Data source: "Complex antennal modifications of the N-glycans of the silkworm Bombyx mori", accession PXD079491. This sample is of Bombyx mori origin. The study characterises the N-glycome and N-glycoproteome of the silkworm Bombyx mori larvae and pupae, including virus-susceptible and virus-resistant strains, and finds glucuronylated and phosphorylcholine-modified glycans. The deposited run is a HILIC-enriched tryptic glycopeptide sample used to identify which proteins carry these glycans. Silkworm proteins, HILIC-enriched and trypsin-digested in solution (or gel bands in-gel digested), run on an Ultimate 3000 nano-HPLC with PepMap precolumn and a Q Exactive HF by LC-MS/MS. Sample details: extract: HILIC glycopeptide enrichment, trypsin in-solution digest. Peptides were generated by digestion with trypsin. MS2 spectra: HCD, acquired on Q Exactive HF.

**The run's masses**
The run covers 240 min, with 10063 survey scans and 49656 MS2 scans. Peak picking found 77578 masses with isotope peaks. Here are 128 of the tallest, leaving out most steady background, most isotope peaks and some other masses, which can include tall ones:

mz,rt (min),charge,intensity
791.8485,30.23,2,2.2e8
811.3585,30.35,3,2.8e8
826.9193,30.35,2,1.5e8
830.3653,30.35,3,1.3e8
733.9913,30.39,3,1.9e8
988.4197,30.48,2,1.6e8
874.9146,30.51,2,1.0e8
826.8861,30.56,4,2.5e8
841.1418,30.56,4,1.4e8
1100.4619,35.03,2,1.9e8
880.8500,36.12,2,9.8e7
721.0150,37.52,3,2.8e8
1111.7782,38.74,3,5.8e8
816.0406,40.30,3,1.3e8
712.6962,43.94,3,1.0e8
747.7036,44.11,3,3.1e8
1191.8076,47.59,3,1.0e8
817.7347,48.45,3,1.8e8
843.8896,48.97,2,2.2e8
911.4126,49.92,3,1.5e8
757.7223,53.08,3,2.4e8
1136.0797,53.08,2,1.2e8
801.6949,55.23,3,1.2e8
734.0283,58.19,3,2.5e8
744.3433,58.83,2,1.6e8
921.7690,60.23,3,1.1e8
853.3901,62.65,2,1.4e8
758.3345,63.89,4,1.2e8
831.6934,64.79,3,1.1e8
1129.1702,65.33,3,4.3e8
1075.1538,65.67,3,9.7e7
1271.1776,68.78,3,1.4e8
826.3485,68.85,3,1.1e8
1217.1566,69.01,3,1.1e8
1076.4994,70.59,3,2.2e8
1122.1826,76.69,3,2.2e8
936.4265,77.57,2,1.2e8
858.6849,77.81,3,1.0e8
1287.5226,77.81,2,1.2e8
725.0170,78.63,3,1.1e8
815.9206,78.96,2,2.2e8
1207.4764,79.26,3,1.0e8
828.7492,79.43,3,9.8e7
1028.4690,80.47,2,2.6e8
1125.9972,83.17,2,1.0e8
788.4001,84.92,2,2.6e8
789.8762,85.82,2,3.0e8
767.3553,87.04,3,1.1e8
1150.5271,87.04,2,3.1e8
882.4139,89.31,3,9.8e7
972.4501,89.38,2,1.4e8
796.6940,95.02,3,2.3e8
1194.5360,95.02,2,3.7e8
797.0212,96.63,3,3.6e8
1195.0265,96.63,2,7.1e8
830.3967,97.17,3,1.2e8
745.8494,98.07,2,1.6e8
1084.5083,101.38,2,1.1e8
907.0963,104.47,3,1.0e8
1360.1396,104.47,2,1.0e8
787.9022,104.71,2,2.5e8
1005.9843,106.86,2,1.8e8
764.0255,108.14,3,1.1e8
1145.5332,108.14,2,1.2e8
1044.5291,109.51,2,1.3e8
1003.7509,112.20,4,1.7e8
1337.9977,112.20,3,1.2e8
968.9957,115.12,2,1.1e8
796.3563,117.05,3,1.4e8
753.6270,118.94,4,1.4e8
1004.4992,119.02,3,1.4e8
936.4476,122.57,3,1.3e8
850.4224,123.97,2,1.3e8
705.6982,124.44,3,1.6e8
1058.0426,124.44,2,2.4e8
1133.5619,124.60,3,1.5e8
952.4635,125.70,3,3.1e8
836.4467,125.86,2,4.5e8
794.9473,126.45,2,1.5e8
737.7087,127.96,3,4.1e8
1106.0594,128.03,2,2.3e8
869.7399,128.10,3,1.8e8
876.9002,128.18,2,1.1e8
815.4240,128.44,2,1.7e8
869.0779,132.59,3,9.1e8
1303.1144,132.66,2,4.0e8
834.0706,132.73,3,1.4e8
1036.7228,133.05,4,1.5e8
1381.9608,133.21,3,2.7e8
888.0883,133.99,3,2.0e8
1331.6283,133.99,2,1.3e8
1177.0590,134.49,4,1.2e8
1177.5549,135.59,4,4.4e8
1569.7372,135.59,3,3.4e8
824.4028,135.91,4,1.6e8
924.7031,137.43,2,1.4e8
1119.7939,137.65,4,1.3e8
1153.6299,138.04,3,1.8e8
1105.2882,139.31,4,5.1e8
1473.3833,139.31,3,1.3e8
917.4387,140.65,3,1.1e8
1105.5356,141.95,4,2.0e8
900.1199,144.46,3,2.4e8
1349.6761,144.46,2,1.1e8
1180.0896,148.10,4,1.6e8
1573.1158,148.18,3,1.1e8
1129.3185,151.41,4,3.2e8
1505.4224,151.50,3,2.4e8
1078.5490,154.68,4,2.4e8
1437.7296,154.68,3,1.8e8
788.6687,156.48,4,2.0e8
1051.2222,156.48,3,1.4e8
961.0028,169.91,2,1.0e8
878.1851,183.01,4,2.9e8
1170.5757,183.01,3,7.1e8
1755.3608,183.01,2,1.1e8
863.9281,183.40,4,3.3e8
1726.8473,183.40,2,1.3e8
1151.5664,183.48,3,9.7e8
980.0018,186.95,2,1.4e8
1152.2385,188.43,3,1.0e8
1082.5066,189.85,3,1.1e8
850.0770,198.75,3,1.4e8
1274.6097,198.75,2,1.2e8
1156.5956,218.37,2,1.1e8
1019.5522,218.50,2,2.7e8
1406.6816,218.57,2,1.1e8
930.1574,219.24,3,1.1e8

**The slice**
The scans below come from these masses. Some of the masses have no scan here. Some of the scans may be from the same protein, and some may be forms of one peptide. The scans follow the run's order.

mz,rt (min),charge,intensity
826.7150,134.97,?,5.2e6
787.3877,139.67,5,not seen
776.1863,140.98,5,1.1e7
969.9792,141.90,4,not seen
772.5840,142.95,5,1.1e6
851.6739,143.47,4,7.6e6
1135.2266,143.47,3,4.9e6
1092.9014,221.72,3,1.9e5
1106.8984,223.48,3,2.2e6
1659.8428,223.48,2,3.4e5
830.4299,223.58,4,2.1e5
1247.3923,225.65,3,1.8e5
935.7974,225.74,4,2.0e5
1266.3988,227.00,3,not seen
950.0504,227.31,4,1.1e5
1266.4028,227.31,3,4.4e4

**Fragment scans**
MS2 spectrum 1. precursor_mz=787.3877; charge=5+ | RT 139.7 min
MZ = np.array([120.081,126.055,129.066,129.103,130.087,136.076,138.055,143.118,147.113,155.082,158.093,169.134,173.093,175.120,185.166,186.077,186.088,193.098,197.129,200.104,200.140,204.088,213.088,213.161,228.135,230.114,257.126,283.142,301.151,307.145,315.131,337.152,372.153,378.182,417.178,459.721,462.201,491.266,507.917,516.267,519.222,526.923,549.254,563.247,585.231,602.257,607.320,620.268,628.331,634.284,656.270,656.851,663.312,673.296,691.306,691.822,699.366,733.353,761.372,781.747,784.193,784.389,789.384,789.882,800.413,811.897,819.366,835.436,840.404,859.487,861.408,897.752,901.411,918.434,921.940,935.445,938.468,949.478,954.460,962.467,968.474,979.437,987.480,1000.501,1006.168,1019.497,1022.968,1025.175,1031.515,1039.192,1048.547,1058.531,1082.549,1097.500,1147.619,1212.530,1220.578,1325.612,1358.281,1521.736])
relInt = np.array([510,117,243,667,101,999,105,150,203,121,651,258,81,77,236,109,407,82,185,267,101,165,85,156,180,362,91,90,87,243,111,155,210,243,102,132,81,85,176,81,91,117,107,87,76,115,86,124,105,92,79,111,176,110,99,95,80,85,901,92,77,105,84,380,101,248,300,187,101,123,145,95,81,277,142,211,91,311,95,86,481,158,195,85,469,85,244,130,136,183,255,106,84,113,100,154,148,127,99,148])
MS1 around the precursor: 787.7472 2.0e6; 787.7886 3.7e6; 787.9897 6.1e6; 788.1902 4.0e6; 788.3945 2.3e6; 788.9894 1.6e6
Matched peaks: 147.113 = y(1) | 307.145 = y(2) | 378.182 = y(3) | 491.266 = y(4) | 628.331 = y(5) | 699.366 = y(6) | 800.413 = y(7) | 1097.500 = y(9) | 549.254 = y(9)²⁺ | 1212.530 = y(10) | 1325.612 = y(11) | 663.312 = y(11)²⁺ | 1521.736 = y(13) | 761.372 = y(13)²⁺ | 507.917 = y(13)³⁺ | 811.897 = y(14)²⁺ | 921.940 = y(16)²⁺ | 186.088 = b(2) | 257.126 = b(3) | 372.153 = b(4) | 519.222 = b(5) | 620.268 = b(6) | 691.306 = b(7) | 819.366 = b(8) | 918.434 = b(9) | 1031.515 = b(10) | 129.103 = y(1)-H2O | 130.087 = y(1)-NH3 | 602.257 = b(6)-H2O | 673.296 = b(7)-H2O | 901.411 = b(9)-NH3 | 158.093 = a(2) | 155.082 = PG internal | 169.134 = PV-CO internal | 173.093 = TA internal | 185.166 = VI-CO internal | 197.129 = PV internal | 200.104 = AQ internal | 200.140 = QV-CO internal | 213.161 = VI internal | 228.135 = QV internal | 283.142 = PGQ internal | 301.151 = TAQ internal | 120.081 = imm F | 136.076 = imm Y
Candidate: (+57.02)-GAADFTAQVIVLNHPGQISNGYTPVLDC(+57.02)HTAHIAC(+57.02)K
P(correct): 70%
Runners-up: none
From: Elongation factor 1-alpha (P29520), if the peptide is right

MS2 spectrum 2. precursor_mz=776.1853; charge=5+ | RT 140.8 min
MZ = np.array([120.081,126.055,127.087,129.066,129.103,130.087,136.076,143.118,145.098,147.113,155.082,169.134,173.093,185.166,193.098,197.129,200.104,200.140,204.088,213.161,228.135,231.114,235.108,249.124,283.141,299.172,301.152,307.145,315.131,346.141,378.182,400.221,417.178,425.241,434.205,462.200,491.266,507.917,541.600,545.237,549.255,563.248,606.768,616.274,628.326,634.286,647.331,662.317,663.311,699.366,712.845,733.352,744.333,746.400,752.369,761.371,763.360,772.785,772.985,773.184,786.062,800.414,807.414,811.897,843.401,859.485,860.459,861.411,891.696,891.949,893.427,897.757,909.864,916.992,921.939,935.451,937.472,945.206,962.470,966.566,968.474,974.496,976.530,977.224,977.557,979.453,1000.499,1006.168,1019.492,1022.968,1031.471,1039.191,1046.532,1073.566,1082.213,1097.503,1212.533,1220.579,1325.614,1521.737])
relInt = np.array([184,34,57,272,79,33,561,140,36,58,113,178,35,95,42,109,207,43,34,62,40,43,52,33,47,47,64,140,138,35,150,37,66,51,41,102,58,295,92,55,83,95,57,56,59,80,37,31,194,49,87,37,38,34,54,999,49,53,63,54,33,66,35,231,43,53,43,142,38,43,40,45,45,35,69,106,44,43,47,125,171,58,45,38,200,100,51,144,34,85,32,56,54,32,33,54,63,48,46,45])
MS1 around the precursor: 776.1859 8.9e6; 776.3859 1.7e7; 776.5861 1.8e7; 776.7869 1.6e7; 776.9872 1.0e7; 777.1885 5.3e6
Matched peaks: 147.113 = y(1) | 307.145 = y(2) | 378.182 = y(3) | 491.266 = y(4) | 628.326 = y(5) | 699.366 = y(6) | 800.414 = y(7) | 937.472 = y(8) | 1097.503 = y(9) | 549.255 = y(9)²⁺ | 1212.533 = y(10) | 606.768 = y(10)²⁺ | 1325.614 = y(11) | 663.311 = y(11)²⁺ | 712.845 = y(12)²⁺ | 1521.737 = y(13) | 761.371 = y(13)²⁺ | 507.917 = y(13)³⁺ | 811.897 = y(14)²⁺ | 541.600 = y(14)³⁺ | 893.427 = y(15)²⁺ | 921.939 = y(16)²⁺ | 979.453 = y(17)²⁺ | 1022.968 = y(18)²⁺ | 1220.579 = y(22)²⁺ | 897.757 = y(24)³⁺ | 935.451 = y(25)³⁺ | 968.474 = y(26)³⁺ | 1006.168 = y(27)³⁺ | 1039.191 = y(28)³⁺ | 129.066 = b(2) | 200.104 = b(3) | 315.131 = b(4) | 462.200 = b(5) | 563.248 = b(6) | 634.286 = b(7) | 861.411 = b(9) | 974.496 = b(10) | 1073.566 = b(11) | 916.992 = b(18)²⁺ | 1046.532 = b(21)²⁺ | 129.103 = y(1)-H2O | 130.087 = y(1)-NH3 | 752.369 = y(13)-H2O²⁺ | 545.237 = b(6)-H2O | 616.274 = b(7)-H2O | 744.333 = b(8)-H2O | 843.401 = b(9)-H2O | 434.205 = a(5) | 772.785 = precursor-NH3⁵⁺ | 127.087 = PG-CO internal | 145.098 = TA-CO internal | 155.082 = PG internal | 169.134 = PV-CO internal | 173.093 = TA internal | 185.166 = VI-CO internal | 197.129 = PV internal | 200.140 = QV-CO internal | 213.161 = VI internal | 228.135 = QV internal | 231.114 = FT-H2O internal | 249.124 = FT internal | 283.141 = PGQ internal | 299.172 = AQV internal | 301.152 = TAQ internal | 400.221 = TAQV internal | 425.241 = PVLD internal | 120.081 = imm F | 136.076 = imm Y | 772.985 = precursor-NH3⁵⁺ isotope | 773.184 = precursor-NH3⁵⁺ 2nd isotope
Candidate: GAADFTAQVIVLNHPGQISN(+0.98)GYTPVLDC(+57.02)HTAHIAC(+57.02)K
P(correct): 98%
Runners-up: none
From: Elongation factor 1-alpha (P29520)

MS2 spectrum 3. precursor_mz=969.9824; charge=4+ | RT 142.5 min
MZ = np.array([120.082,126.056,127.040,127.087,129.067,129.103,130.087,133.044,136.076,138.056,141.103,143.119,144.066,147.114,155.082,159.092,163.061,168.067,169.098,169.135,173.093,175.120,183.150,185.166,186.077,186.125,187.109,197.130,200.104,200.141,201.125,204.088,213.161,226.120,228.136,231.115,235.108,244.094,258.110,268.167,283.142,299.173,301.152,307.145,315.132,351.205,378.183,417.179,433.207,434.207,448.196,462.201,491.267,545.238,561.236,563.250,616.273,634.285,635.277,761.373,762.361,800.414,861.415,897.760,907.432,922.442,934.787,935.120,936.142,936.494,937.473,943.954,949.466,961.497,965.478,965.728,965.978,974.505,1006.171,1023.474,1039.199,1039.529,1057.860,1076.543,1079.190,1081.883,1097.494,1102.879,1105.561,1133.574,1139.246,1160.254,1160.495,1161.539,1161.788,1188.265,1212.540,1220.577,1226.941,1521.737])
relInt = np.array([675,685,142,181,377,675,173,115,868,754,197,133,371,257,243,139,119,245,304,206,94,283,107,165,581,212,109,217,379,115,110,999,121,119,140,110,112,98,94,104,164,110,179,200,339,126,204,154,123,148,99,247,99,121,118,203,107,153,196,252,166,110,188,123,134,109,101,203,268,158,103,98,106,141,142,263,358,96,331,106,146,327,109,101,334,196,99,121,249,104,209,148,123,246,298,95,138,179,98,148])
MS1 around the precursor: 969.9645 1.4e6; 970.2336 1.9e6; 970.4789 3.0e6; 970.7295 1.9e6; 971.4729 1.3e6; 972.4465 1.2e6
The same neutral mass as scan 2, in a different charge state, but 2 min later. Recurring here: that scan's y(8), y(10), y(13), y(13)²⁺, y(22)²⁺, y(24)³⁺, y(27)³⁺ and y(28)³⁺.
Matched peaks: 147.114 = y(1) | 307.145 = y(2) | 378.183 = y(3) | 491.267 = y(4) | 800.414 = y(7) | 937.473 = y(8) | 1212.540 = y(10) | 1521.737 = y(13) | 761.373 = y(13)²⁺ | 1220.577 = y(22)²⁺ | 897.760 = y(24)³⁺ | 1006.171 = y(27)³⁺ | 1039.199 = y(28)³⁺ | 1081.883 = y(29)³⁺ | 1105.561 = y(30)³⁺ | 1139.246 = y(31)³⁺ | 1188.265 = y(32)³⁺ | 129.067 = b(2) | 200.104 = b(3) | 315.132 = b(4) | 462.201 = b(5) | 563.250 = b(6) | 634.285 = b(7) | 861.415 = b(9) | 974.505 = b(10) | 129.103 = y(1)-H2O | 130.087 = y(1)-NH3 | 545.238 = b(6)-H2O | 616.273 = b(7)-H2O | 434.207 = a(5) | 965.478 = precursor-H2O⁴⁺ | 965.728 = precursor-NH3⁴⁺ | 258.110 = AAD internal | 283.142 = PGQ internal | 299.173 = AQV internal | 301.152 = TAQ internal | 120.082 = imm F | 133.044 = imm C(cam) | 136.076 = imm Y | 965.978 = precursor-NH3⁴⁺ isotope | 1039.529 = y(28)³⁺ isotope
Candidate: GAADFTAQVIVLNHPGQISN(+0.98)GYTPVLDC(+57.02)HTAHIAC(+57.02)K
P(correct): 65%
Runners-up: none
From: Elongation factor 1-alpha (P29520), if the peptide is right

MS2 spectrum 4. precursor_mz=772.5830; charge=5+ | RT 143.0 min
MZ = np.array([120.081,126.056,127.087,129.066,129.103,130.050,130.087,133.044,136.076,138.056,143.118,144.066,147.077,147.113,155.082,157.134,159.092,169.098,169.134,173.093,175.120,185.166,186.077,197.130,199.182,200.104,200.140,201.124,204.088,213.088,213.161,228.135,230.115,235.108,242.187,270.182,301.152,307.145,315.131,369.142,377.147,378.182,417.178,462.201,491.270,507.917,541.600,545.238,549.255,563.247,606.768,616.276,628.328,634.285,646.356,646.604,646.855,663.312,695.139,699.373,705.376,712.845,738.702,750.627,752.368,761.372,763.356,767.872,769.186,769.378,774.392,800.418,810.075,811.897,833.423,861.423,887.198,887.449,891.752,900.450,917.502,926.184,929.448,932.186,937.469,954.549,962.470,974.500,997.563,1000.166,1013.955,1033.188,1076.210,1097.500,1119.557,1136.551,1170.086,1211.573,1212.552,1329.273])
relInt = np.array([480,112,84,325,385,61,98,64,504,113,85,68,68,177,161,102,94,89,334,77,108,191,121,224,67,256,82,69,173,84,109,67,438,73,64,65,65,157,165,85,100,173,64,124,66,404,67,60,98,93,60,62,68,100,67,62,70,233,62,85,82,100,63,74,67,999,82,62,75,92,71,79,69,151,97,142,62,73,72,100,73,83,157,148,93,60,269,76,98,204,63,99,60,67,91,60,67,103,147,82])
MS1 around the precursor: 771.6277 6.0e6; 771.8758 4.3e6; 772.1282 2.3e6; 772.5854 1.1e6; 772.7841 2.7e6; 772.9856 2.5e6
Relative to scan 2, the neutral mass is about 18.01 Da lighter. The peaks in common include that scan's y(9)²⁺, y(10)²⁺, y(11)²⁺, y(12)²⁺, y(13)²⁺, y(13)³⁺, y(14)²⁺ and y(14)³⁺. Shifted by that mass, divided by the ion's charge: scan 2's y(18)²⁺ to 1013.955, y(22)²⁺ to 1211.573, y(24)³⁺ to 891.752, y(25)³⁺ to 929.448, y(26)³⁺ to 962.470.
Matched peaks: 147.113 = y(1) | 307.145 = y(2) | 378.182 = y(3) | 491.270 = y(4) | 628.328 = y(5) | 800.418 = y(7) | 937.469 = y(8) | 1097.500 = y(9) | 549.255 = y(9)²⁺ | 606.768 = y(10)²⁺ | 663.312 = y(11)²⁺ | 712.845 = y(12)²⁺ | 761.372 = y(13)²⁺ | 507.917 = y(13)³⁺ | 811.897 = y(14)²⁺ | 541.600 = y(14)³⁺ | 1013.955 = y(18)²⁺ | 1211.573 = y(22)²⁺ | 891.752 = y(24)³⁺ | 929.448 = y(25)³⁺ | 962.470 = y(26)³⁺ | 1000.166 = y(27)³⁺ | 1033.188 = y(28)³⁺ | 129.066 = b(2) | 200.104 = b(3) | 315.131 = b(4) | 462.201 = b(5) | 563.247 = b(6) | 634.285 = b(7) | 974.500 = b(10) | 129.103 = y(1)-H2O | 130.087 = y(1)-NH3 | 752.368 = y(13)-H2O²⁺ | 545.238 = b(6)-H2O | 616.276 = b(7)-H2O | 127.087 = PG-CO internal | 155.082 = PG internal | 169.134 = PV-CO internal | 173.093 = TA internal | 185.166 = VI-CO internal | 197.130 = PV internal | 200.140 = QV-CO internal | 201.124 = IS internal | 213.161 = VI internal | 228.135 = QV internal | 301.152 = TAQ internal | 120.081 = imm F | 133.044 = imm C(cam) | 136.076 = imm Y
Candidate: GAADFTAQVIVLNHPGQISN(-17.03)GYTPVLDC(+57.02)HTAHIAC(+57.02)K
P(correct): 55%
Runners-up: GAADFTAQVIVLNHPGQ(-17.03)ISNGYTPVLDC(+57.02)HTAHIAC(+57.02)K (10%)
The fragments leave the site open.
From: Elongation factor 1-alpha (P29520), if the peptide is right

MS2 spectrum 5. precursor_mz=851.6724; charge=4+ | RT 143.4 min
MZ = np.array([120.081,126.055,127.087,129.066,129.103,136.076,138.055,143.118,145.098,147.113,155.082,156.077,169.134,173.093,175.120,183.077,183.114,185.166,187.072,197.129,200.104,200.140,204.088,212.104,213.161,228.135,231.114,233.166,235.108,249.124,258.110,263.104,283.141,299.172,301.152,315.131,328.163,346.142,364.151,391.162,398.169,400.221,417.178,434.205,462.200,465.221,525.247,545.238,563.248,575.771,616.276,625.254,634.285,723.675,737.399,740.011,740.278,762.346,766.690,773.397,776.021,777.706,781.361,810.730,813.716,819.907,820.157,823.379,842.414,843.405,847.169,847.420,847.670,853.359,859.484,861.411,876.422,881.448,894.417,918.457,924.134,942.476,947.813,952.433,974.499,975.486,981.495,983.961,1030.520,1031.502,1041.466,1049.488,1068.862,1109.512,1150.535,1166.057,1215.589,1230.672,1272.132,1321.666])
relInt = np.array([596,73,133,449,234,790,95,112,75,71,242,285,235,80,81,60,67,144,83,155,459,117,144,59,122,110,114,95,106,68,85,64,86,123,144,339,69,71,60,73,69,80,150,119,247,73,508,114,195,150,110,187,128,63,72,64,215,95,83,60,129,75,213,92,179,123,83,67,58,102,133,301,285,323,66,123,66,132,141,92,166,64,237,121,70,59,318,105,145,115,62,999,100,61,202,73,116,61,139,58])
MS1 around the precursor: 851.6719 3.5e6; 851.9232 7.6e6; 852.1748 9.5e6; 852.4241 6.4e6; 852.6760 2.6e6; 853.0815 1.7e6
Against scan 2, the neutral mass is about 473.23 Da lighter. Shared peaks include scan 2's b(2), b(3), b(4), b(5), b(6), b(7), b(9) and b(10). Moved by the same mass, divided by the ion's charge: that scan's y(22)²⁺ to 983.961 (y(18)²⁺ here), y(24)³⁺ to 740.011 (y(20)³⁺ here), y(25)³⁺ to 777.706 (y(21)³⁺ here), y(26)³⁺ to 810.730 (y(22)³⁺ here), y(28)³⁺ to 881.448 (y(24)³⁺ here).
Matched peaks: 156.077 = y(1) | 328.163 = y(3) | 465.221 = y(4) | 625.254 = y(5) | 740.278 = y(6) | 853.359 = y(7) | 952.433 = y(8) | 1049.488 = y(9) | 525.247 = y(9)²⁺ | 1150.535 = y(10) | 575.771 = y(10)²⁺ | 983.961 = y(18)²⁺ | 1109.512 = y(20)²⁺ | 740.011 = y(20)³⁺ | 1166.057 = y(21)²⁺ | 777.706 = y(21)³⁺ | 1215.589 = y(22)²⁺ | 810.730 = y(22)³⁺ | 1272.132 = y(23)²⁺ | 1321.666 = y(24)²⁺ | 881.448 = y(24)³⁺ | 924.134 = y(25)³⁺ | 947.813 = y(26)³⁺ | 981.495 = y(27)³⁺ | 1030.520 = y(28)³⁺ | 1068.862 = y(29)³⁺ | 129.066 = b(2) | 200.104 = b(3) | 315.131 = b(4) | 462.200 = b(5) | 563.248 = b(6) | 634.285 = b(7) | 762.346 = b(8) | 861.411 = b(9) | 974.499 = b(10) | 545.238 = b(6)-H2O | 616.276 = b(7)-H2O | 843.405 = b(9)-H2O | 434.205 = a(5) | 847.169 = precursor-H2O⁴⁺ | 847.420 = precursor-NH3⁴⁺ | 127.087 = PG-CO internal | 145.098 = TA-CO internal | 155.082 = PG internal | 169.134 = PV-CO internal | 173.093 = TA internal | 185.166 = VI-CO internal | 187.072 = AD internal | 197.129 = PV internal | 200.140 = QV-CO internal | 213.161 = VI internal | 228.135 = QV internal | 231.114 = FT-H2O internal | 235.108 = DF-CO internal | 249.124 = FT internal | 258.110 = AAD internal | 263.104 = DF internal | 283.141 = PGQ internal | 299.172 = AQV internal | 301.152 = TAQ internal | 346.142 = DFT-H2O internal | 364.151 = DFT internal | 400.221 = TAQV internal | 120.081 = imm F | 136.076 = imm Y | 847.670 = precursor-NH3⁴⁺ isotope
Candidate: GAADFTAQVIVLNHPGQISNGYTPVLDC(+57.02)HTAH
P(correct): 99%
Runners-up: none
From: Elongation factor 1-alpha (P29520)

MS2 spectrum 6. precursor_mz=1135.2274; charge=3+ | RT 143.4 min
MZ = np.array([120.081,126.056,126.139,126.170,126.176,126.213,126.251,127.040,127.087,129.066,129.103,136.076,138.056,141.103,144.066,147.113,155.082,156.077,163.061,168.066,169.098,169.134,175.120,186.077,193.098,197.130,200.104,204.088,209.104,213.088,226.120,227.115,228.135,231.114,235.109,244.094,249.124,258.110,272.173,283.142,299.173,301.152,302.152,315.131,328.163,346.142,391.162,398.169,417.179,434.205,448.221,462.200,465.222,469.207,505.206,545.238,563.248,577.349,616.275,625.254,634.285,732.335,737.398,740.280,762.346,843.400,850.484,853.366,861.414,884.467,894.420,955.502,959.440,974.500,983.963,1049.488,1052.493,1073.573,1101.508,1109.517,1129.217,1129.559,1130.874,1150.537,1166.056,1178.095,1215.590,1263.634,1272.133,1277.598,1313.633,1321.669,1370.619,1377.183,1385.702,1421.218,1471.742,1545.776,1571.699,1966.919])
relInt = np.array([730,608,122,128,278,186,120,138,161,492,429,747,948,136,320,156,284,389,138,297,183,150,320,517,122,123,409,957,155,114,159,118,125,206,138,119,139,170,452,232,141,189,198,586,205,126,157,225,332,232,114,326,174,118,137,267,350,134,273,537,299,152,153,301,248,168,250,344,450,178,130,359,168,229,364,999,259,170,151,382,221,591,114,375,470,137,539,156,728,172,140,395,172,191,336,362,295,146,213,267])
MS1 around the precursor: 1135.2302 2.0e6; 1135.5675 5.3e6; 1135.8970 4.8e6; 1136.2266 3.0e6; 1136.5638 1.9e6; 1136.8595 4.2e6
The same neutral mass as scan 5, at another charge and at about the same time. Recurring here: that scan's y(9), y(10), y(18)²⁺, y(20)²⁺, y(21)²⁺, y(22)²⁺, y(23)²⁺ and y(24)²⁺.
Matched peaks: 156.077 = y(1) | 227.115 = y(2) | 328.163 = y(3) | 465.222 = y(4) | 625.254 = y(5) | 740.280 = y(6) | 853.366 = y(7) | 1049.488 = y(9) | 1150.537 = y(10) | 1370.619 = y(12) | 1571.699 = y(14) | 1966.919 = y(18) | 983.963 = y(18)²⁺ | 1052.493 = y(19)²⁺ | 1109.517 = y(20)²⁺ | 1166.056 = y(21)²⁺ | 1215.590 = y(22)²⁺ | 1272.133 = y(23)²⁺ | 1321.669 = y(24)²⁺ | 1385.702 = y(25)²⁺ | 1421.218 = y(26)²⁺ | 1471.742 = y(27)²⁺ | 129.066 = b(2) | 200.104 = b(3) | 315.131 = b(4) | 462.200 = b(5) | 563.248 = b(6) | 634.285 = b(7) | 762.346 = b(8) | 861.414 = b(9) | 974.500 = b(10) | 1073.573 = b(11) | 1178.095 = b(23)²⁺ | 209.104 = y(2)-H2O | 1377.183 = y(25)-NH3²⁺ | 545.238 = b(6)-H2O | 616.275 = b(7)-H2O | 843.400 = b(9)-H2O | 434.205 = a(5) | 1129.217 = precursor-H2O³⁺ | 1129.559 = precursor-NH3³⁺ | 127.087 = PG-CO internal | 155.082 = PG internal | 169.134 = PV-CO internal | 197.130 = PV internal | 228.135 = QV internal | 231.114 = FT-H2O internal | 249.124 = FT internal | 258.110 = AAD internal | 283.142 = PGQ internal | 299.173 = AQV internal | 301.152 = TAQ internal | 448.221 = FTAQ internal | 120.081 = imm F | 136.076 = imm Y
Candidate: GAADFTAQVIVLNHPGQISNGYTPVLDC(+57.02)HTAH
P(correct): 99%
Runners-up: none
From: Elongation factor 1-alpha (P29520)

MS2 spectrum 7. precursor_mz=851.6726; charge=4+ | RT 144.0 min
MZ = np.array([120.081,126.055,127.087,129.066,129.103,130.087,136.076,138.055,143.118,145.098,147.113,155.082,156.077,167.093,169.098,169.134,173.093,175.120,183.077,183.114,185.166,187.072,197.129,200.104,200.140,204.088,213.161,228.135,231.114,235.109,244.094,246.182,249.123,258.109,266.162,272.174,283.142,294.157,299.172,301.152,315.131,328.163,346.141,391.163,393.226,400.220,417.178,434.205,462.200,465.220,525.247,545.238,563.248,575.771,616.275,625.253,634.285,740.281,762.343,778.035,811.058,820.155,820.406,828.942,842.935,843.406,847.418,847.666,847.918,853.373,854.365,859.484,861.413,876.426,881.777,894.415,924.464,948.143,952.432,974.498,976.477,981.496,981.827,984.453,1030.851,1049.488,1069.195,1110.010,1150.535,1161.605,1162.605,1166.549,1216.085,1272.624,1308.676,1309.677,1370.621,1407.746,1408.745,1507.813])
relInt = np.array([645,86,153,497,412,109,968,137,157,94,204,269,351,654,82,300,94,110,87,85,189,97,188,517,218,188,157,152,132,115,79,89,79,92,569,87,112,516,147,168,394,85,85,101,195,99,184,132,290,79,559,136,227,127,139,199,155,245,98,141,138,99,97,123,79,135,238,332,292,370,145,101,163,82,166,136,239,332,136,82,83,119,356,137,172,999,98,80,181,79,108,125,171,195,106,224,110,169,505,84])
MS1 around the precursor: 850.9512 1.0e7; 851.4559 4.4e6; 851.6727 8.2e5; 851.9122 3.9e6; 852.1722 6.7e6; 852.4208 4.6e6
The same precursor as scan 5. Shared peaks include that scan's y(6), y(7), y(8), y(9), y(9)²⁺, y(10), y(10)²⁺ and y(27)³⁺.
Matched peaks: 156.077 = y(1) | 328.163 = y(3) | 465.220 = y(4) | 625.253 = y(5) | 740.281 = y(6) | 853.373 = y(7) | 952.432 = y(8) | 1049.488 = y(9) | 525.247 = y(9)²⁺ | 1150.535 = y(10) | 575.771 = y(10)²⁺ | 1370.621 = y(12) | 981.496 = y(27)³⁺ | 129.066 = b(2) | 200.104 = b(3) | 315.131 = b(4) | 462.200 = b(5) | 563.248 = b(6) | 634.285 = b(7) | 762.343 = b(8) | 861.413 = b(9) | 974.498 = b(10) | 545.238 = b(6)-H2O | 616.275 = b(7)-H2O | 843.406 = b(9)-H2O | 434.205 = a(5) | 847.418 = precursor-NH3⁴⁺ | 258.109 = AAD internal | 283.142 = PGQ internal | 299.172 = AQV internal | 301.152 = TAQ internal | 400.220 = TAQV internal | 120.081 = imm F | 136.076 = imm Y | 847.666 = precursor-NH3⁴⁺ isotope | 847.918 = precursor-NH3⁴⁺ 2nd isotope | 981.827 = y(27)³⁺ isotope
Candidate: GAADFTAQVIVLNHPGQISNGYTPVLDC(+57.02)HTAH
P(correct): 99%
Runners-up: none
From: Elongation factor 1-alpha (P29520)

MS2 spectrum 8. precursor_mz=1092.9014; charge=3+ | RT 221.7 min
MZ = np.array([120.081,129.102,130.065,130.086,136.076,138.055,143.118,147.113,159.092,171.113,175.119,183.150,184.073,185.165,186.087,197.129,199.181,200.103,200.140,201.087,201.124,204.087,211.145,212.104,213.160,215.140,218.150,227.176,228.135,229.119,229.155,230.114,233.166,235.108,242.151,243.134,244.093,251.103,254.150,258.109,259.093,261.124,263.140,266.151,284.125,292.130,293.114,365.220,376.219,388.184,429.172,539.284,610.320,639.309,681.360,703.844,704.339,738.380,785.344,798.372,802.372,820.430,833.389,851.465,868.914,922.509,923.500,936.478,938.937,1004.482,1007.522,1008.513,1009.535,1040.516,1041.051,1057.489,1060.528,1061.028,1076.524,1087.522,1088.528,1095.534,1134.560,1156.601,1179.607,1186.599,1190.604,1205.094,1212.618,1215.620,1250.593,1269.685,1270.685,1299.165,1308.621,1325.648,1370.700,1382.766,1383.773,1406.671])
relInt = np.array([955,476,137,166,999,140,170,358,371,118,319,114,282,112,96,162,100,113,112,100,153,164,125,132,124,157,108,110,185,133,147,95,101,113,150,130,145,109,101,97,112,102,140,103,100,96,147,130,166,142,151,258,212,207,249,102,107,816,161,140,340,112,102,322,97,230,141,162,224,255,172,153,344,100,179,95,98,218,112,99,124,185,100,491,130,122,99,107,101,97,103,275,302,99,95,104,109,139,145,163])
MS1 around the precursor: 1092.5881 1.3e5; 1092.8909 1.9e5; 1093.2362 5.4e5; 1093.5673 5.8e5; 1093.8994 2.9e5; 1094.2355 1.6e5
Matched peaks: 147.113 = y(1) | 218.150 = y(2) | 376.219 = y(4) | 539.284 = y(5) | 610.320 = y(6) | 681.360 = y(7) | 738.380 = y(8) | 851.465 = y(9) | 922.509 = y(10) | 1009.535 = y(11) | 1156.601 = y(12) | 1269.685 = y(13) | 1382.766 = y(14) | 201.087 = b(2) | 429.172 = b(4) | 639.309 = b(6) | 802.372 = b(7) | 1250.593 = b(11) | 1406.671 = b(13) | 129.102 = y(1)-H2O | 130.086 = y(1)-NH3 | 200.140 = y(2)-H2O | 201.124 = y(2)-NH3 | 785.344 = b(7)-NH3 | 143.118 = LG-CO internal | 171.113 = LG internal | 183.150 = PI-CO internal | 199.181 = II-CO internal | 200.103 = GAA internal | 211.145 = PI internal | 212.104 = NP internal | 227.176 = II internal | 230.114 = AAS internal | 235.108 = FS internal | 242.151 = ALG internal | 244.093 = EN internal | 292.130 = AYG internal | 120.081 = imm F | 136.076 = imm Y | 1270.685 = y(13) isotope | 1383.773 = y(14) isotope
Candidate: AENNPIYGPFFGVMGAASAIIFSALGAAYGTAK
P(correct): 99%
Runners-up: none
From: V-type proton ATPase proteolipid subunit (VATPc, Q1HQ99)

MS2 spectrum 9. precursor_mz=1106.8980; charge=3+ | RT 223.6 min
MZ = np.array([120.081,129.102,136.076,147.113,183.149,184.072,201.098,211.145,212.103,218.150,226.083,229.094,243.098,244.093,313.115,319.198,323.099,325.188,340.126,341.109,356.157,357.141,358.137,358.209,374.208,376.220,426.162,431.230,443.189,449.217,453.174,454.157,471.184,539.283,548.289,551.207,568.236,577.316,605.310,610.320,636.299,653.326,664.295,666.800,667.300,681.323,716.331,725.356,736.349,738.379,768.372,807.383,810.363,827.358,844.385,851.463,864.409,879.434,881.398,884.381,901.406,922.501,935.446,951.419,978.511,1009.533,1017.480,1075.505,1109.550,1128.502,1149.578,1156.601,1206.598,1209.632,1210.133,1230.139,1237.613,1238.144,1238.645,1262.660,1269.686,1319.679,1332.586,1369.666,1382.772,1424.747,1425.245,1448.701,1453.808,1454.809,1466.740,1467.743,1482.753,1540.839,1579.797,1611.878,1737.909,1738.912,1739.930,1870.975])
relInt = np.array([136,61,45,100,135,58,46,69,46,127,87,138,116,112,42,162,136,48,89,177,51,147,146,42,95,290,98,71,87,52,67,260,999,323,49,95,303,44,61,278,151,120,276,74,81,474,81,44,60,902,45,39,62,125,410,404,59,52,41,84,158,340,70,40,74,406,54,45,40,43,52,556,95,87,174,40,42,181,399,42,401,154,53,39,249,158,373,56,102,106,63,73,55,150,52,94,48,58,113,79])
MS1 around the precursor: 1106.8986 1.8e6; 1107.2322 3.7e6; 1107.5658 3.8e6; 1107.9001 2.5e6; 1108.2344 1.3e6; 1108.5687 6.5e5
Relative to scan 8, the neutral mass is about 41.99 Da heavier. Shared peaks include that scan's y(6), y(8), y(9), y(10), y(11), y(12), y(13) and y(14).
Matched peaks: 147.113 = y(1) | 218.150 = y(2) | 319.198 = y(3) | 376.220 = y(4) | 539.283 = y(5) | 610.320 = y(6) | 738.379 = y(8) | 851.463 = y(9) | 922.501 = y(10) | 1009.533 = y(11) | 1156.601 = y(12) | 1269.686 = y(13) | 1382.772 = y(14) | 1453.808 = y(15) | 1540.839 = y(16) | 1611.878 = y(17) | 1739.930 = y(19) | 1870.975 = y(20) | 1209.632 = y(25)²⁺ | 1238.144 = y(26)²⁺ | 1319.679 = y(27)²⁺ | 1424.747 = y(29)²⁺ | 243.098 = b(2) | 357.141 = b(3) | 471.184 = b(4) | 568.236 = b(5) | 681.323 = b(6) | 844.385 = b(7) | 901.406 = b(8) | 129.102 = y(1)-H2O | 358.209 = y(4)-H2O | 453.174 = b(4)-H2O | 454.157 = b(4)-NH3 | 551.207 = b(5)-NH3 | 664.295 = b(6)-NH3 | 827.358 = b(7)-NH3 | 884.381 = b(8)-NH3 | 1128.502 = b(10)-NH3 | 1332.586 = b(12)-NH3 | 443.189 = a(4) | 653.326 = a(6) | 183.149 = PI-CO internal | 201.098 = NN-CO internal | 211.145 = PI internal | 212.103 = NP internal | 226.083 = EN-H2O internal | 229.094 = NN internal | 244.093 = EN internal | 325.188 = NPI internal | 340.126 = ENN-H2O internal | 358.137 = ENN internal | 374.208 = PIY internal | 431.230 = PIYG internal | 449.217 = GPFF internal | 548.289 = PFFGV internal | 120.081 = imm F | 136.076 = imm Y | 1210.133 = y(25)²⁺ isotope | 1238.645 = y(26)²⁺ isotope | 1425.245 = y(29)²⁺ isotope | 1454.809 = y(15) isotope
Candidate: (+42.01)-AENNPIYGPFFGVMGAASAIIFSALGAAYGTAK
P(correct): 99%
Runners-up: none
From: V-type proton ATPase proteolipid subunit (VATPc, Q1HQ99)

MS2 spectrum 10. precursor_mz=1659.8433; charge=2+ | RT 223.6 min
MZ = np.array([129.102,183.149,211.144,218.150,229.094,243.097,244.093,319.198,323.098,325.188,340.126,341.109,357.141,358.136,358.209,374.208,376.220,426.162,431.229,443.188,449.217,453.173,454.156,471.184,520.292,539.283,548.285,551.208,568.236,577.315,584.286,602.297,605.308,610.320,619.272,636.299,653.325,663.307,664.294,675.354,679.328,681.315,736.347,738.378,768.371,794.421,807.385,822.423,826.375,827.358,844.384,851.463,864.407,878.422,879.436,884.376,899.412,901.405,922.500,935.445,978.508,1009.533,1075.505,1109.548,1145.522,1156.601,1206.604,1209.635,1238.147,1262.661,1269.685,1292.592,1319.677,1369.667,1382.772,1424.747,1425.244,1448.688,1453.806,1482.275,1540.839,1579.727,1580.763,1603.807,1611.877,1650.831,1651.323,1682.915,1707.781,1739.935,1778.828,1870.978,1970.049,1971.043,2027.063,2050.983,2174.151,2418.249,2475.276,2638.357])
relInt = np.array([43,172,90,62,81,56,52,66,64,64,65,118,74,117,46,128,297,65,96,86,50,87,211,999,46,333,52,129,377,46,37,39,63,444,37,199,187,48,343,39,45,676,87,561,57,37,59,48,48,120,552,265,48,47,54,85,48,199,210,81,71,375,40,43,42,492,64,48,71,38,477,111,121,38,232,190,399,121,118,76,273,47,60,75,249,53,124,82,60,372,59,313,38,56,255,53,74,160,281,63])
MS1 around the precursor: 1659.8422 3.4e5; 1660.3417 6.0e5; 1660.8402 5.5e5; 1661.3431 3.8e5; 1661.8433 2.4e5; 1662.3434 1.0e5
The same neutral mass as scan 9, in a different charge state and at about the same time. Recurring here: scan 9's y(16), y(17), y(19), y(20), y(25)²⁺, y(26)²⁺, y(27)²⁺ and y(29)²⁺.
Matched peaks: 218.150 = y(2) | 319.198 = y(3) | 376.220 = y(4) | 539.283 = y(5) | 610.320 = y(6) | 738.378 = y(8) | 851.463 = y(9) | 922.500 = y(10) | 1009.533 = y(11) | 1156.601 = y(12) | 1269.685 = y(13) | 1382.772 = y(14) | 1453.806 = y(15) | 1540.839 = y(16) | 1611.877 = y(17) | 1682.915 = y(18) | 1739.935 = y(19) | 1870.978 = y(20) | 1970.049 = y(21) | 2027.063 = y(22) | 2174.151 = y(23) | 2418.249 = y(25) | 1209.635 = y(25)²⁺ | 2475.276 = y(26) | 1238.147 = y(26)²⁺ | 2638.357 = y(27) | 1319.677 = y(27)²⁺ | 1424.747 = y(29)²⁺ | 243.097 = b(2) | 357.141 = b(3) | 471.184 = b(4) | 568.236 = b(5) | 681.315 = b(6) | 844.384 = b(7) | 901.405 = b(8) | 1145.522 = b(10) | 1292.592 = b(11) | 1448.688 = b(13) | 1579.727 = b(14) | 1707.781 = b(16) | 1778.828 = b(17) | 129.102 = y(1)-H2O | 358.209 = y(4)-H2O | 453.173 = b(4)-H2O | 454.156 = b(4)-NH3 | 551.208 = b(5)-NH3 | 663.307 = b(6)-H2O | 664.294 = b(6)-NH3 | 826.375 = b(7)-H2O | 827.358 = b(7)-NH3 | 884.376 = b(8)-NH3 | 443.188 = a(4) | 653.325 = a(6) | 1650.831 = precursor-H2O²⁺ | 1651.323 = precursor-NH3²⁺ | 183.149 = PI-CO internal | 211.144 = PI internal | 229.094 = NN internal | 244.093 = EN internal | 325.188 = NPI internal | 340.126 = ENN-H2O internal | 358.136 = ENN internal | 374.208 = PIY internal | 431.229 = PIYG internal | 449.217 = GPFF internal | 548.285 = PFFGV internal | 675.354 = PIYGPF internal | 679.328 = PFFGVM internal | 1425.244 = y(29)²⁺ isotope | 1971.043 = y(21) isotope
Candidate: (+42.01)-AENNPIYGPFFGVMGAASAIIFSALGAAYGTAK
P(correct): 99%
Runners-up: none
From: V-type proton ATPase proteolipid subunit (VATPc, Q1HQ99)

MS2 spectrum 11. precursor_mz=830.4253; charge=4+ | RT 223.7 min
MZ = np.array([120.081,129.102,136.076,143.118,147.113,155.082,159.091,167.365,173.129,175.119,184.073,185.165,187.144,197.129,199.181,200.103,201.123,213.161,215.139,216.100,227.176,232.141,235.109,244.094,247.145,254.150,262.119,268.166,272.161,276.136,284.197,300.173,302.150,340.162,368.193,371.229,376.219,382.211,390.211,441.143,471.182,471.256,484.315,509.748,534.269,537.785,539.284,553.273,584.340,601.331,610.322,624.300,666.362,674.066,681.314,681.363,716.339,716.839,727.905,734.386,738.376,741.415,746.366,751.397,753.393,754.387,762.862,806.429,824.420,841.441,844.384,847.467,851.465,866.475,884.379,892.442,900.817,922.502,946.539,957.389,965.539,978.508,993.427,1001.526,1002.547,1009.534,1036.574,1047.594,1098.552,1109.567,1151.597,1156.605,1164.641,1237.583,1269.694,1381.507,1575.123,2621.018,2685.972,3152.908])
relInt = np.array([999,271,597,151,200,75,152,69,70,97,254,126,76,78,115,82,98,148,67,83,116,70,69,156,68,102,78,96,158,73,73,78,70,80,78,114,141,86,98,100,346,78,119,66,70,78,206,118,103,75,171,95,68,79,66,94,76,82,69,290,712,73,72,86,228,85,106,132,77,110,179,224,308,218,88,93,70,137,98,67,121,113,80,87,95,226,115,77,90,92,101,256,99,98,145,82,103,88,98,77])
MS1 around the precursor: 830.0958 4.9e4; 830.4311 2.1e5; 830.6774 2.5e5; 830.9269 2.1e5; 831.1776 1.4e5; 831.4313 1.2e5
Same neutral mass as scan 10, at another charge and at about the same time. Recurring here: scan 10's y(5), y(6), y(8), y(9), y(10), y(11), y(12) and y(13).
Matched peaks: 147.113 = y(1) | 376.219 = y(4) | 539.284 = y(5) | 610.322 = y(6) | 681.363 = y(7) | 738.376 = y(8) | 851.465 = y(9) | 922.502 = y(10) | 1009.534 = y(11) | 1156.605 = y(12) | 1269.694 = y(13) | 471.182 = b(4) | 681.314 = b(6) | 844.384 = b(7) | 129.102 = y(1)-H2O | 201.123 = y(2)-NH3 | 884.379 = b(8)-NH3 | 200.103 = GAA internal | 254.150 = SAI-H2O internal | 272.161 = SAI internal | 302.150 = GPF internal | 120.081 = imm F | 136.076 = imm Y
Candidate: (+42.01)-AENNPIYGPFFGVMGAASAIIFSALGAAYGTAK
P(correct): 90%
Runners-up: none
From: V-type proton ATPase proteolipid subunit (VATPc, Q1HQ99)

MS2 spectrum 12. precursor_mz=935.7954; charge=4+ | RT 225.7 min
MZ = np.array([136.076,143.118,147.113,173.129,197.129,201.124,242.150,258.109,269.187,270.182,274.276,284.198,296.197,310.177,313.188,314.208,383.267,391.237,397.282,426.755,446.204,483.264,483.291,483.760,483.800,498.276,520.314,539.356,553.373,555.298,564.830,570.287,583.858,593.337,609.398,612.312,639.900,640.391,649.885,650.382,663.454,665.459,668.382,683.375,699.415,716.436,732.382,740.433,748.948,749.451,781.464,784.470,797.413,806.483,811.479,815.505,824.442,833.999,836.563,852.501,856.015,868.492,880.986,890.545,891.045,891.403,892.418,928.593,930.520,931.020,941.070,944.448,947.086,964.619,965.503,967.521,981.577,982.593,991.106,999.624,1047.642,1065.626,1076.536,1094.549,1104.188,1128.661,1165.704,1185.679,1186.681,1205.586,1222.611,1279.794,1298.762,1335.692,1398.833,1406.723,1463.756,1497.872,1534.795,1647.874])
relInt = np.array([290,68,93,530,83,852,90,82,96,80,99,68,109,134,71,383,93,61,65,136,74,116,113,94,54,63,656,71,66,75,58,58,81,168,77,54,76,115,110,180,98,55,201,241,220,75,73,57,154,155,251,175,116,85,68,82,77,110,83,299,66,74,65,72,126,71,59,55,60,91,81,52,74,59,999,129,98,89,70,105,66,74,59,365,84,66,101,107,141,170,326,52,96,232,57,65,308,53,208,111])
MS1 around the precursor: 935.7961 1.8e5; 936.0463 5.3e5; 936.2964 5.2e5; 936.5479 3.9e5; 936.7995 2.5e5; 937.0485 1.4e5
Matched peaks: 147.113 = y(1) | 310.177 = y(2) | 520.314 = y(4) | 683.375 = y(5) | 797.413 = y(6) | 965.503 = y(8) | 483.264 = y(8)²⁺ | 1094.549 = y(9) | 1222.611 = y(10) | 1335.692 = y(11) | 1406.723 = y(12) | 1463.756 = y(13) | 732.382 = y(13)²⁺ | 1534.795 = y(14) | 1647.874 = y(15) | 824.442 = y(15)²⁺ | 880.986 = y(16)²⁺ | 930.520 = y(17)²⁺ | 201.124 = b(2) | 314.208 = b(3) | 609.398 = b(6) | 740.433 = b(7) | 811.479 = b(8) | 868.492 = b(9) | 981.577 = b(10) | 1165.704 = b(12) | 1076.536 = y(9)-H2O | 1205.586 = y(10)-NH3 | 296.197 = b(3)-H2O | 173.129 = a(2) | 197.129 = PV internal | 242.150 = LQ internal | 258.109 = QE internal | 270.182 = GLV internal | 284.198 = GII internal | 313.188 = ALQ internal | 383.267 = LVVA internal | 397.282 = AVLI internal | 446.204 = PANY internal | 498.276 = PVVMA internal | 555.298 = PVVMAG internal | 136.076 = imm Y | 931.020 = y(17)²⁺ isotope
Candidate: SIIPVVMAGIIAIYGLVVAVLIAGALQEPANYPLYK
P(correct): 99%
Runners-up: none
From: V-type proton ATPase proteolipid subunit (VATPc, Q1HQ99)

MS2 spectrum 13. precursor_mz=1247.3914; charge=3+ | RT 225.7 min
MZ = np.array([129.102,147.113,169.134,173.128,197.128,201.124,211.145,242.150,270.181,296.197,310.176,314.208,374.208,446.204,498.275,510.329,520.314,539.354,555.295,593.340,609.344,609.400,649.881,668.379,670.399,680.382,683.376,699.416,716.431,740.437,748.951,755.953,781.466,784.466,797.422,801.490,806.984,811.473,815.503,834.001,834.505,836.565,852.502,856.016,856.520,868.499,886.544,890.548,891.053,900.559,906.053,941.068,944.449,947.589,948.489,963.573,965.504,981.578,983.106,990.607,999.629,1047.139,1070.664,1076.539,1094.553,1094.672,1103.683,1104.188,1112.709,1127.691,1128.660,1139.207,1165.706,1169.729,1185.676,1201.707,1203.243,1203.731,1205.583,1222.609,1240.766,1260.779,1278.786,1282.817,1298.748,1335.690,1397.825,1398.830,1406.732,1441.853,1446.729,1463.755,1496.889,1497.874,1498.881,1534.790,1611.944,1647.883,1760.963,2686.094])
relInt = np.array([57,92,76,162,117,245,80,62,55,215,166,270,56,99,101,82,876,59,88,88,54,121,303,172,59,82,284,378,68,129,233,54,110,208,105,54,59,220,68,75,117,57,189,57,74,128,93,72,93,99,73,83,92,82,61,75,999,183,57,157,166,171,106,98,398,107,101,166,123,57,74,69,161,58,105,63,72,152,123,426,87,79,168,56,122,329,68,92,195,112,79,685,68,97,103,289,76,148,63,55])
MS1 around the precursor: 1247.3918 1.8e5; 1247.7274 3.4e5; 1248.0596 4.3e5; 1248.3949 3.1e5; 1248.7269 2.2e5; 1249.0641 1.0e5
The same neutral mass as scan 12, in a different charge state and at about the same time. Recurring here: that scan's y(8), y(9), y(10), y(11), y(12), y(13), y(14) and y(15).
Matched peaks: 147.113 = y(1) | 310.176 = y(2) | 520.314 = y(4) | 683.376 = y(5) | 797.422 = y(6) | 965.504 = y(8) | 1094.553 = y(9) | 1222.609 = y(10) | 1335.690 = y(11) | 1406.732 = y(12) | 1463.755 = y(13) | 1534.790 = y(14) | 1647.883 = y(15) | 1760.963 = y(16) | 201.124 = b(2) | 314.208 = b(3) | 510.329 = b(5) | 609.400 = b(6) | 740.437 = b(7) | 811.473 = b(8) | 868.499 = b(9) | 981.578 = b(10) | 1094.672 = b(11) | 1165.706 = b(12) | 1278.786 = b(13) | 1441.853 = b(14) | 1498.881 = b(15) | 1611.944 = b(16) | 129.102 = y(1)-H2O | 948.489 = y(8)-NH3 | 1076.539 = y(9)-H2O | 1205.583 = y(10)-NH3 | 1446.729 = y(13)-NH3 | 296.197 = b(3)-H2O | 963.573 = b(10)-H2O | 1260.779 = b(13)-H2O | 173.128 = a(2) | 169.134 = PV-CO internal | 197.128 = PV internal | 211.145 = IP internal | 242.150 = LQ internal | 270.181 = GLV internal | 374.208 = YPL internal | 446.204 = PANY internal | 498.275 = PVVMA internal | 555.295 = PVVMAG internal
Candidate: SIIPVVMAGIIAIYGLVVAVLIAGALQEPANYPLYK
P(correct): 99%
Runners-up: none
From: V-type proton ATPase proteolipid subunit (VATPc, Q1HQ99)

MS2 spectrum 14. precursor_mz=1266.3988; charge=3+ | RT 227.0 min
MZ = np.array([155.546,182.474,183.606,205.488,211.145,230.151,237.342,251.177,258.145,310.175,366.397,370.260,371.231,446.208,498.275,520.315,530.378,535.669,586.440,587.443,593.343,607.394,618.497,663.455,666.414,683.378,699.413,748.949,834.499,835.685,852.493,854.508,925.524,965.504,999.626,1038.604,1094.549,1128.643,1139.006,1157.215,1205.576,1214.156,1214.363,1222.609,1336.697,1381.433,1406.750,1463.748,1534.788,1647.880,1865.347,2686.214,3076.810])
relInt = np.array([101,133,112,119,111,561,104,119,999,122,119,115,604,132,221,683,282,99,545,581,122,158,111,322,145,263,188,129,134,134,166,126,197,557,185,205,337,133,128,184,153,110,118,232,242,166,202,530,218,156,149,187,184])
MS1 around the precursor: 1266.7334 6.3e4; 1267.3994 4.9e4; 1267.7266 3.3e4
Matched peaks: 310.175 = y(2) | 520.315 = y(4) | 683.378 = y(5) | 965.504 = y(8) | 1094.549 = y(9) | 1222.609 = y(10) | 1406.750 = y(12) | 1463.748 = y(13) | 1534.788 = y(14) | 1647.880 = y(15) | 258.145 = b(2) | 371.231 = b(3) | 666.414 = b(6) | 925.524 = b(9) | 1038.604 = b(10) | 1205.576 = y(10)-NH3 | 230.151 = a(2) | 211.145 = IP internal | 446.208 = PANY internal | 498.275 = PVVMA internal
Candidate: (+57.02)-SIIPVVMAGIIAIYGLVVAVLIAGALQEPANYPLYK
P(correct): 35%
Runners-up: none
From: V-type proton ATPase proteolipid subunit (VATPc, Q1HQ99), if the peptide is right

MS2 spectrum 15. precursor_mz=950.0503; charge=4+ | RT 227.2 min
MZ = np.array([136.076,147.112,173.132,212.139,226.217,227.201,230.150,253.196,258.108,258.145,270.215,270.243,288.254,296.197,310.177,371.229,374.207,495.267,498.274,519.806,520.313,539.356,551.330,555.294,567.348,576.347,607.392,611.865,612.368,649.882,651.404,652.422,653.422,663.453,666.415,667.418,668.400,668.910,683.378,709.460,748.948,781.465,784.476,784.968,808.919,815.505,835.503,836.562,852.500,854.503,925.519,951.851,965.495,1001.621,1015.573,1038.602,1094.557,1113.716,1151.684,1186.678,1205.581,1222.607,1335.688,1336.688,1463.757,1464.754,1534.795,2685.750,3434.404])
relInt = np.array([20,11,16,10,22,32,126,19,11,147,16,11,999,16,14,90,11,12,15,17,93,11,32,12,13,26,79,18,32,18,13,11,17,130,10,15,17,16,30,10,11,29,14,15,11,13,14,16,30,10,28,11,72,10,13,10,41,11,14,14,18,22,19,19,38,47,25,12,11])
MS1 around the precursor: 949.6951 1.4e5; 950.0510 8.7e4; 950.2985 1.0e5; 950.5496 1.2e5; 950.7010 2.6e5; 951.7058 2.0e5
Compared with scan 12, the neutral mass is about 57.02 Da heavier. The peaks in common include scan 12's y(4), y(5), y(8), y(9), y(10), y(11), y(13) and y(14). Shifted by that mass: that scan's b(2) to 258.145, b(3) to 371.229, b(6) to 666.415, b(9) to 925.519, b(10) to 1038.602.
Matched peaks: 147.112 = y(1) | 310.177 = y(2) | 520.313 = y(4) | 683.378 = y(5) | 965.495 = y(8) | 1094.557 = y(9) | 1222.607 = y(10) | 1335.688 = y(11) | 1463.757 = y(13) | 1534.795 = y(14) | 1015.573 = y(19)²⁺ | 258.145 = b(2) | 371.229 = b(3) | 567.348 = b(5) | 666.415 = b(6) | 925.519 = b(9) | 1038.602 = b(10) | 1151.684 = b(11) | 1205.581 = y(10)-NH3 | 230.150 = a(2) | 539.356 = a(5) | 296.197 = PVV internal | 374.207 = YPL internal | 498.274 = PVVMA internal | 555.294 = PVVMAG internal | 136.076 = imm Y | 1336.688 = y(11) isotope | 1464.754 = y(13) isotope
Candidate: (+57.02)-SIIPVVMAGIIAIYGLVVAVLIAGALQEPANYPLYK
P(correct): 70%
Runners-up: none
From: V-type proton ATPase proteolipid subunit (VATPc, Q1HQ99), if the peptide is right

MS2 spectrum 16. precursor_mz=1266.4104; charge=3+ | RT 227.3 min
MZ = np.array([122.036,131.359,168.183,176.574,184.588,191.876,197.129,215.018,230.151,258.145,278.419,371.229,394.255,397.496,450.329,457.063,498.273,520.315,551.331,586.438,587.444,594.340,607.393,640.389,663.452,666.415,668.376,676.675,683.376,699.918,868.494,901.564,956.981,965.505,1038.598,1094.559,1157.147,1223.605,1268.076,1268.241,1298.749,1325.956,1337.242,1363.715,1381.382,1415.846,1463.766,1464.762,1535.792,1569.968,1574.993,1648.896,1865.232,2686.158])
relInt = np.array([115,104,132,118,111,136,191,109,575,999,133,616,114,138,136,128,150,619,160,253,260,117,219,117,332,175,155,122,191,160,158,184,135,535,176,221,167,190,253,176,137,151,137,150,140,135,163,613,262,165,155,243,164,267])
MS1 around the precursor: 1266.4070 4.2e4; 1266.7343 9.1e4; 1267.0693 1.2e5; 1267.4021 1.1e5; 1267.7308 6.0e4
Matched peaks: 520.315 = y(4) | 683.376 = y(5) | 965.505 = y(8) | 1094.559 = y(9) | 1463.766 = y(13) | 258.145 = b(2) | 371.229 = b(3) | 666.415 = b(6) | 868.494 = b(8) | 1038.598 = b(10) | 230.151 = a(2) | 498.273 = PVVMA internal
Candidate: (+57.02)-SIIPVVMAGIIAIYGLVVAVLIAGALQEPANYPLYK
P(correct): 40%
Runners-up: none
From: V-type proton ATPase proteolipid subunit (VATPc, Q1HQ99), if the peptide is right

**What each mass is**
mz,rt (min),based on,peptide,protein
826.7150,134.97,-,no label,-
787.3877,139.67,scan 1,(+57.02)-GAADFTAQVIVLNHPGQISNGYTPVLDC(+57.02)HTAHIAC(+57.02)K (uncertain),"Elongation factor 1-alpha (P29520), if the peptide is right"
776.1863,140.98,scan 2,GAADFTAQVIVLNHPGQISN(+0.98)GYTPVLDC(+57.02)HTAHIAC(+57.02)K,Elongation factor 1-alpha (P29520)
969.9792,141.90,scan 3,GAADFTAQVIVLNHPGQISN(+0.98)GYTPVLDC(+57.02)HTAHIAC(+57.02)K (uncertain),"Elongation factor 1-alpha (P29520), if the peptide is right"
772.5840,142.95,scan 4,GAADFTAQVIVLNHPGQISN(-17.03)GYTPVLDC(+57.02)HTAHIAC(+57.02)K (uncertain),"Elongation factor 1-alpha (P29520), if the peptide is right"
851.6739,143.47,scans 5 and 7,GAADFTAQVIVLNHPGQISNGYTPVLDC(+57.02)HTAH,Elongation factor 1-alpha (P29520)
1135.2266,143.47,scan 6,GAADFTAQVIVLNHPGQISNGYTPVLDC(+57.02)HTAH,Elongation factor 1-alpha (P29520)
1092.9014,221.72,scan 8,AENNPIYGPFFGVMGAASAIIFSALGAAYGTAK,VATPc
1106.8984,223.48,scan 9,(+42.01)-AENNPIYGPFFGVMGAASAIIFSALGAAYGTAK,VATPc
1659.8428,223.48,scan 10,(+42.01)-AENNPIYGPFFGVMGAASAIIFSALGAAYGTAK,VATPc
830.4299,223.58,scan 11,(+42.01)-AENNPIYGPFFGVMGAASAIIFSALGAAYGTAK,VATPc
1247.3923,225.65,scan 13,SIIPVVMAGIIAIYGLVVAVLIAGALQEPANYPLYK,VATPc
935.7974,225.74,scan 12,SIIPVVMAGIIAIYGLVVAVLIAGALQEPANYPLYK,VATPc
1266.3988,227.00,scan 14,(+57.02)-SIIPVVMAGIIAIYGLVVAVLIAGALQEPANYPLYK (only a guess),"VATPc, if the peptide is right"
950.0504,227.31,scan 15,(+57.02)-SIIPVVMAGIIAIYGLVVAVLIAGALQEPANYPLYK (uncertain),"VATPc, if the peptide is right"
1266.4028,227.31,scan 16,(+57.02)-SIIPVVMAGIIAIYGLVVAVLIAGALQEPANYPLYK (only a guess),"VATPc, if the peptide is right"

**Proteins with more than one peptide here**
- Scans 2, 5, 6 and 7: 2 peptides of Elongation factor 1-alpha (P29520). These scans cover residues 336-371 of its 463 residues. Scans 1, 3 and 4 may belong here too.
- Scans 8, 9, 10, 11, 12 and 13: 2 peptides of V-type proton ATPase proteolipid subunit (VATPc, Q1HQ99). These scans cover residues 2-34 and 53-88 of its 155 residues. Scans 14, 15 and 16 may belong here too.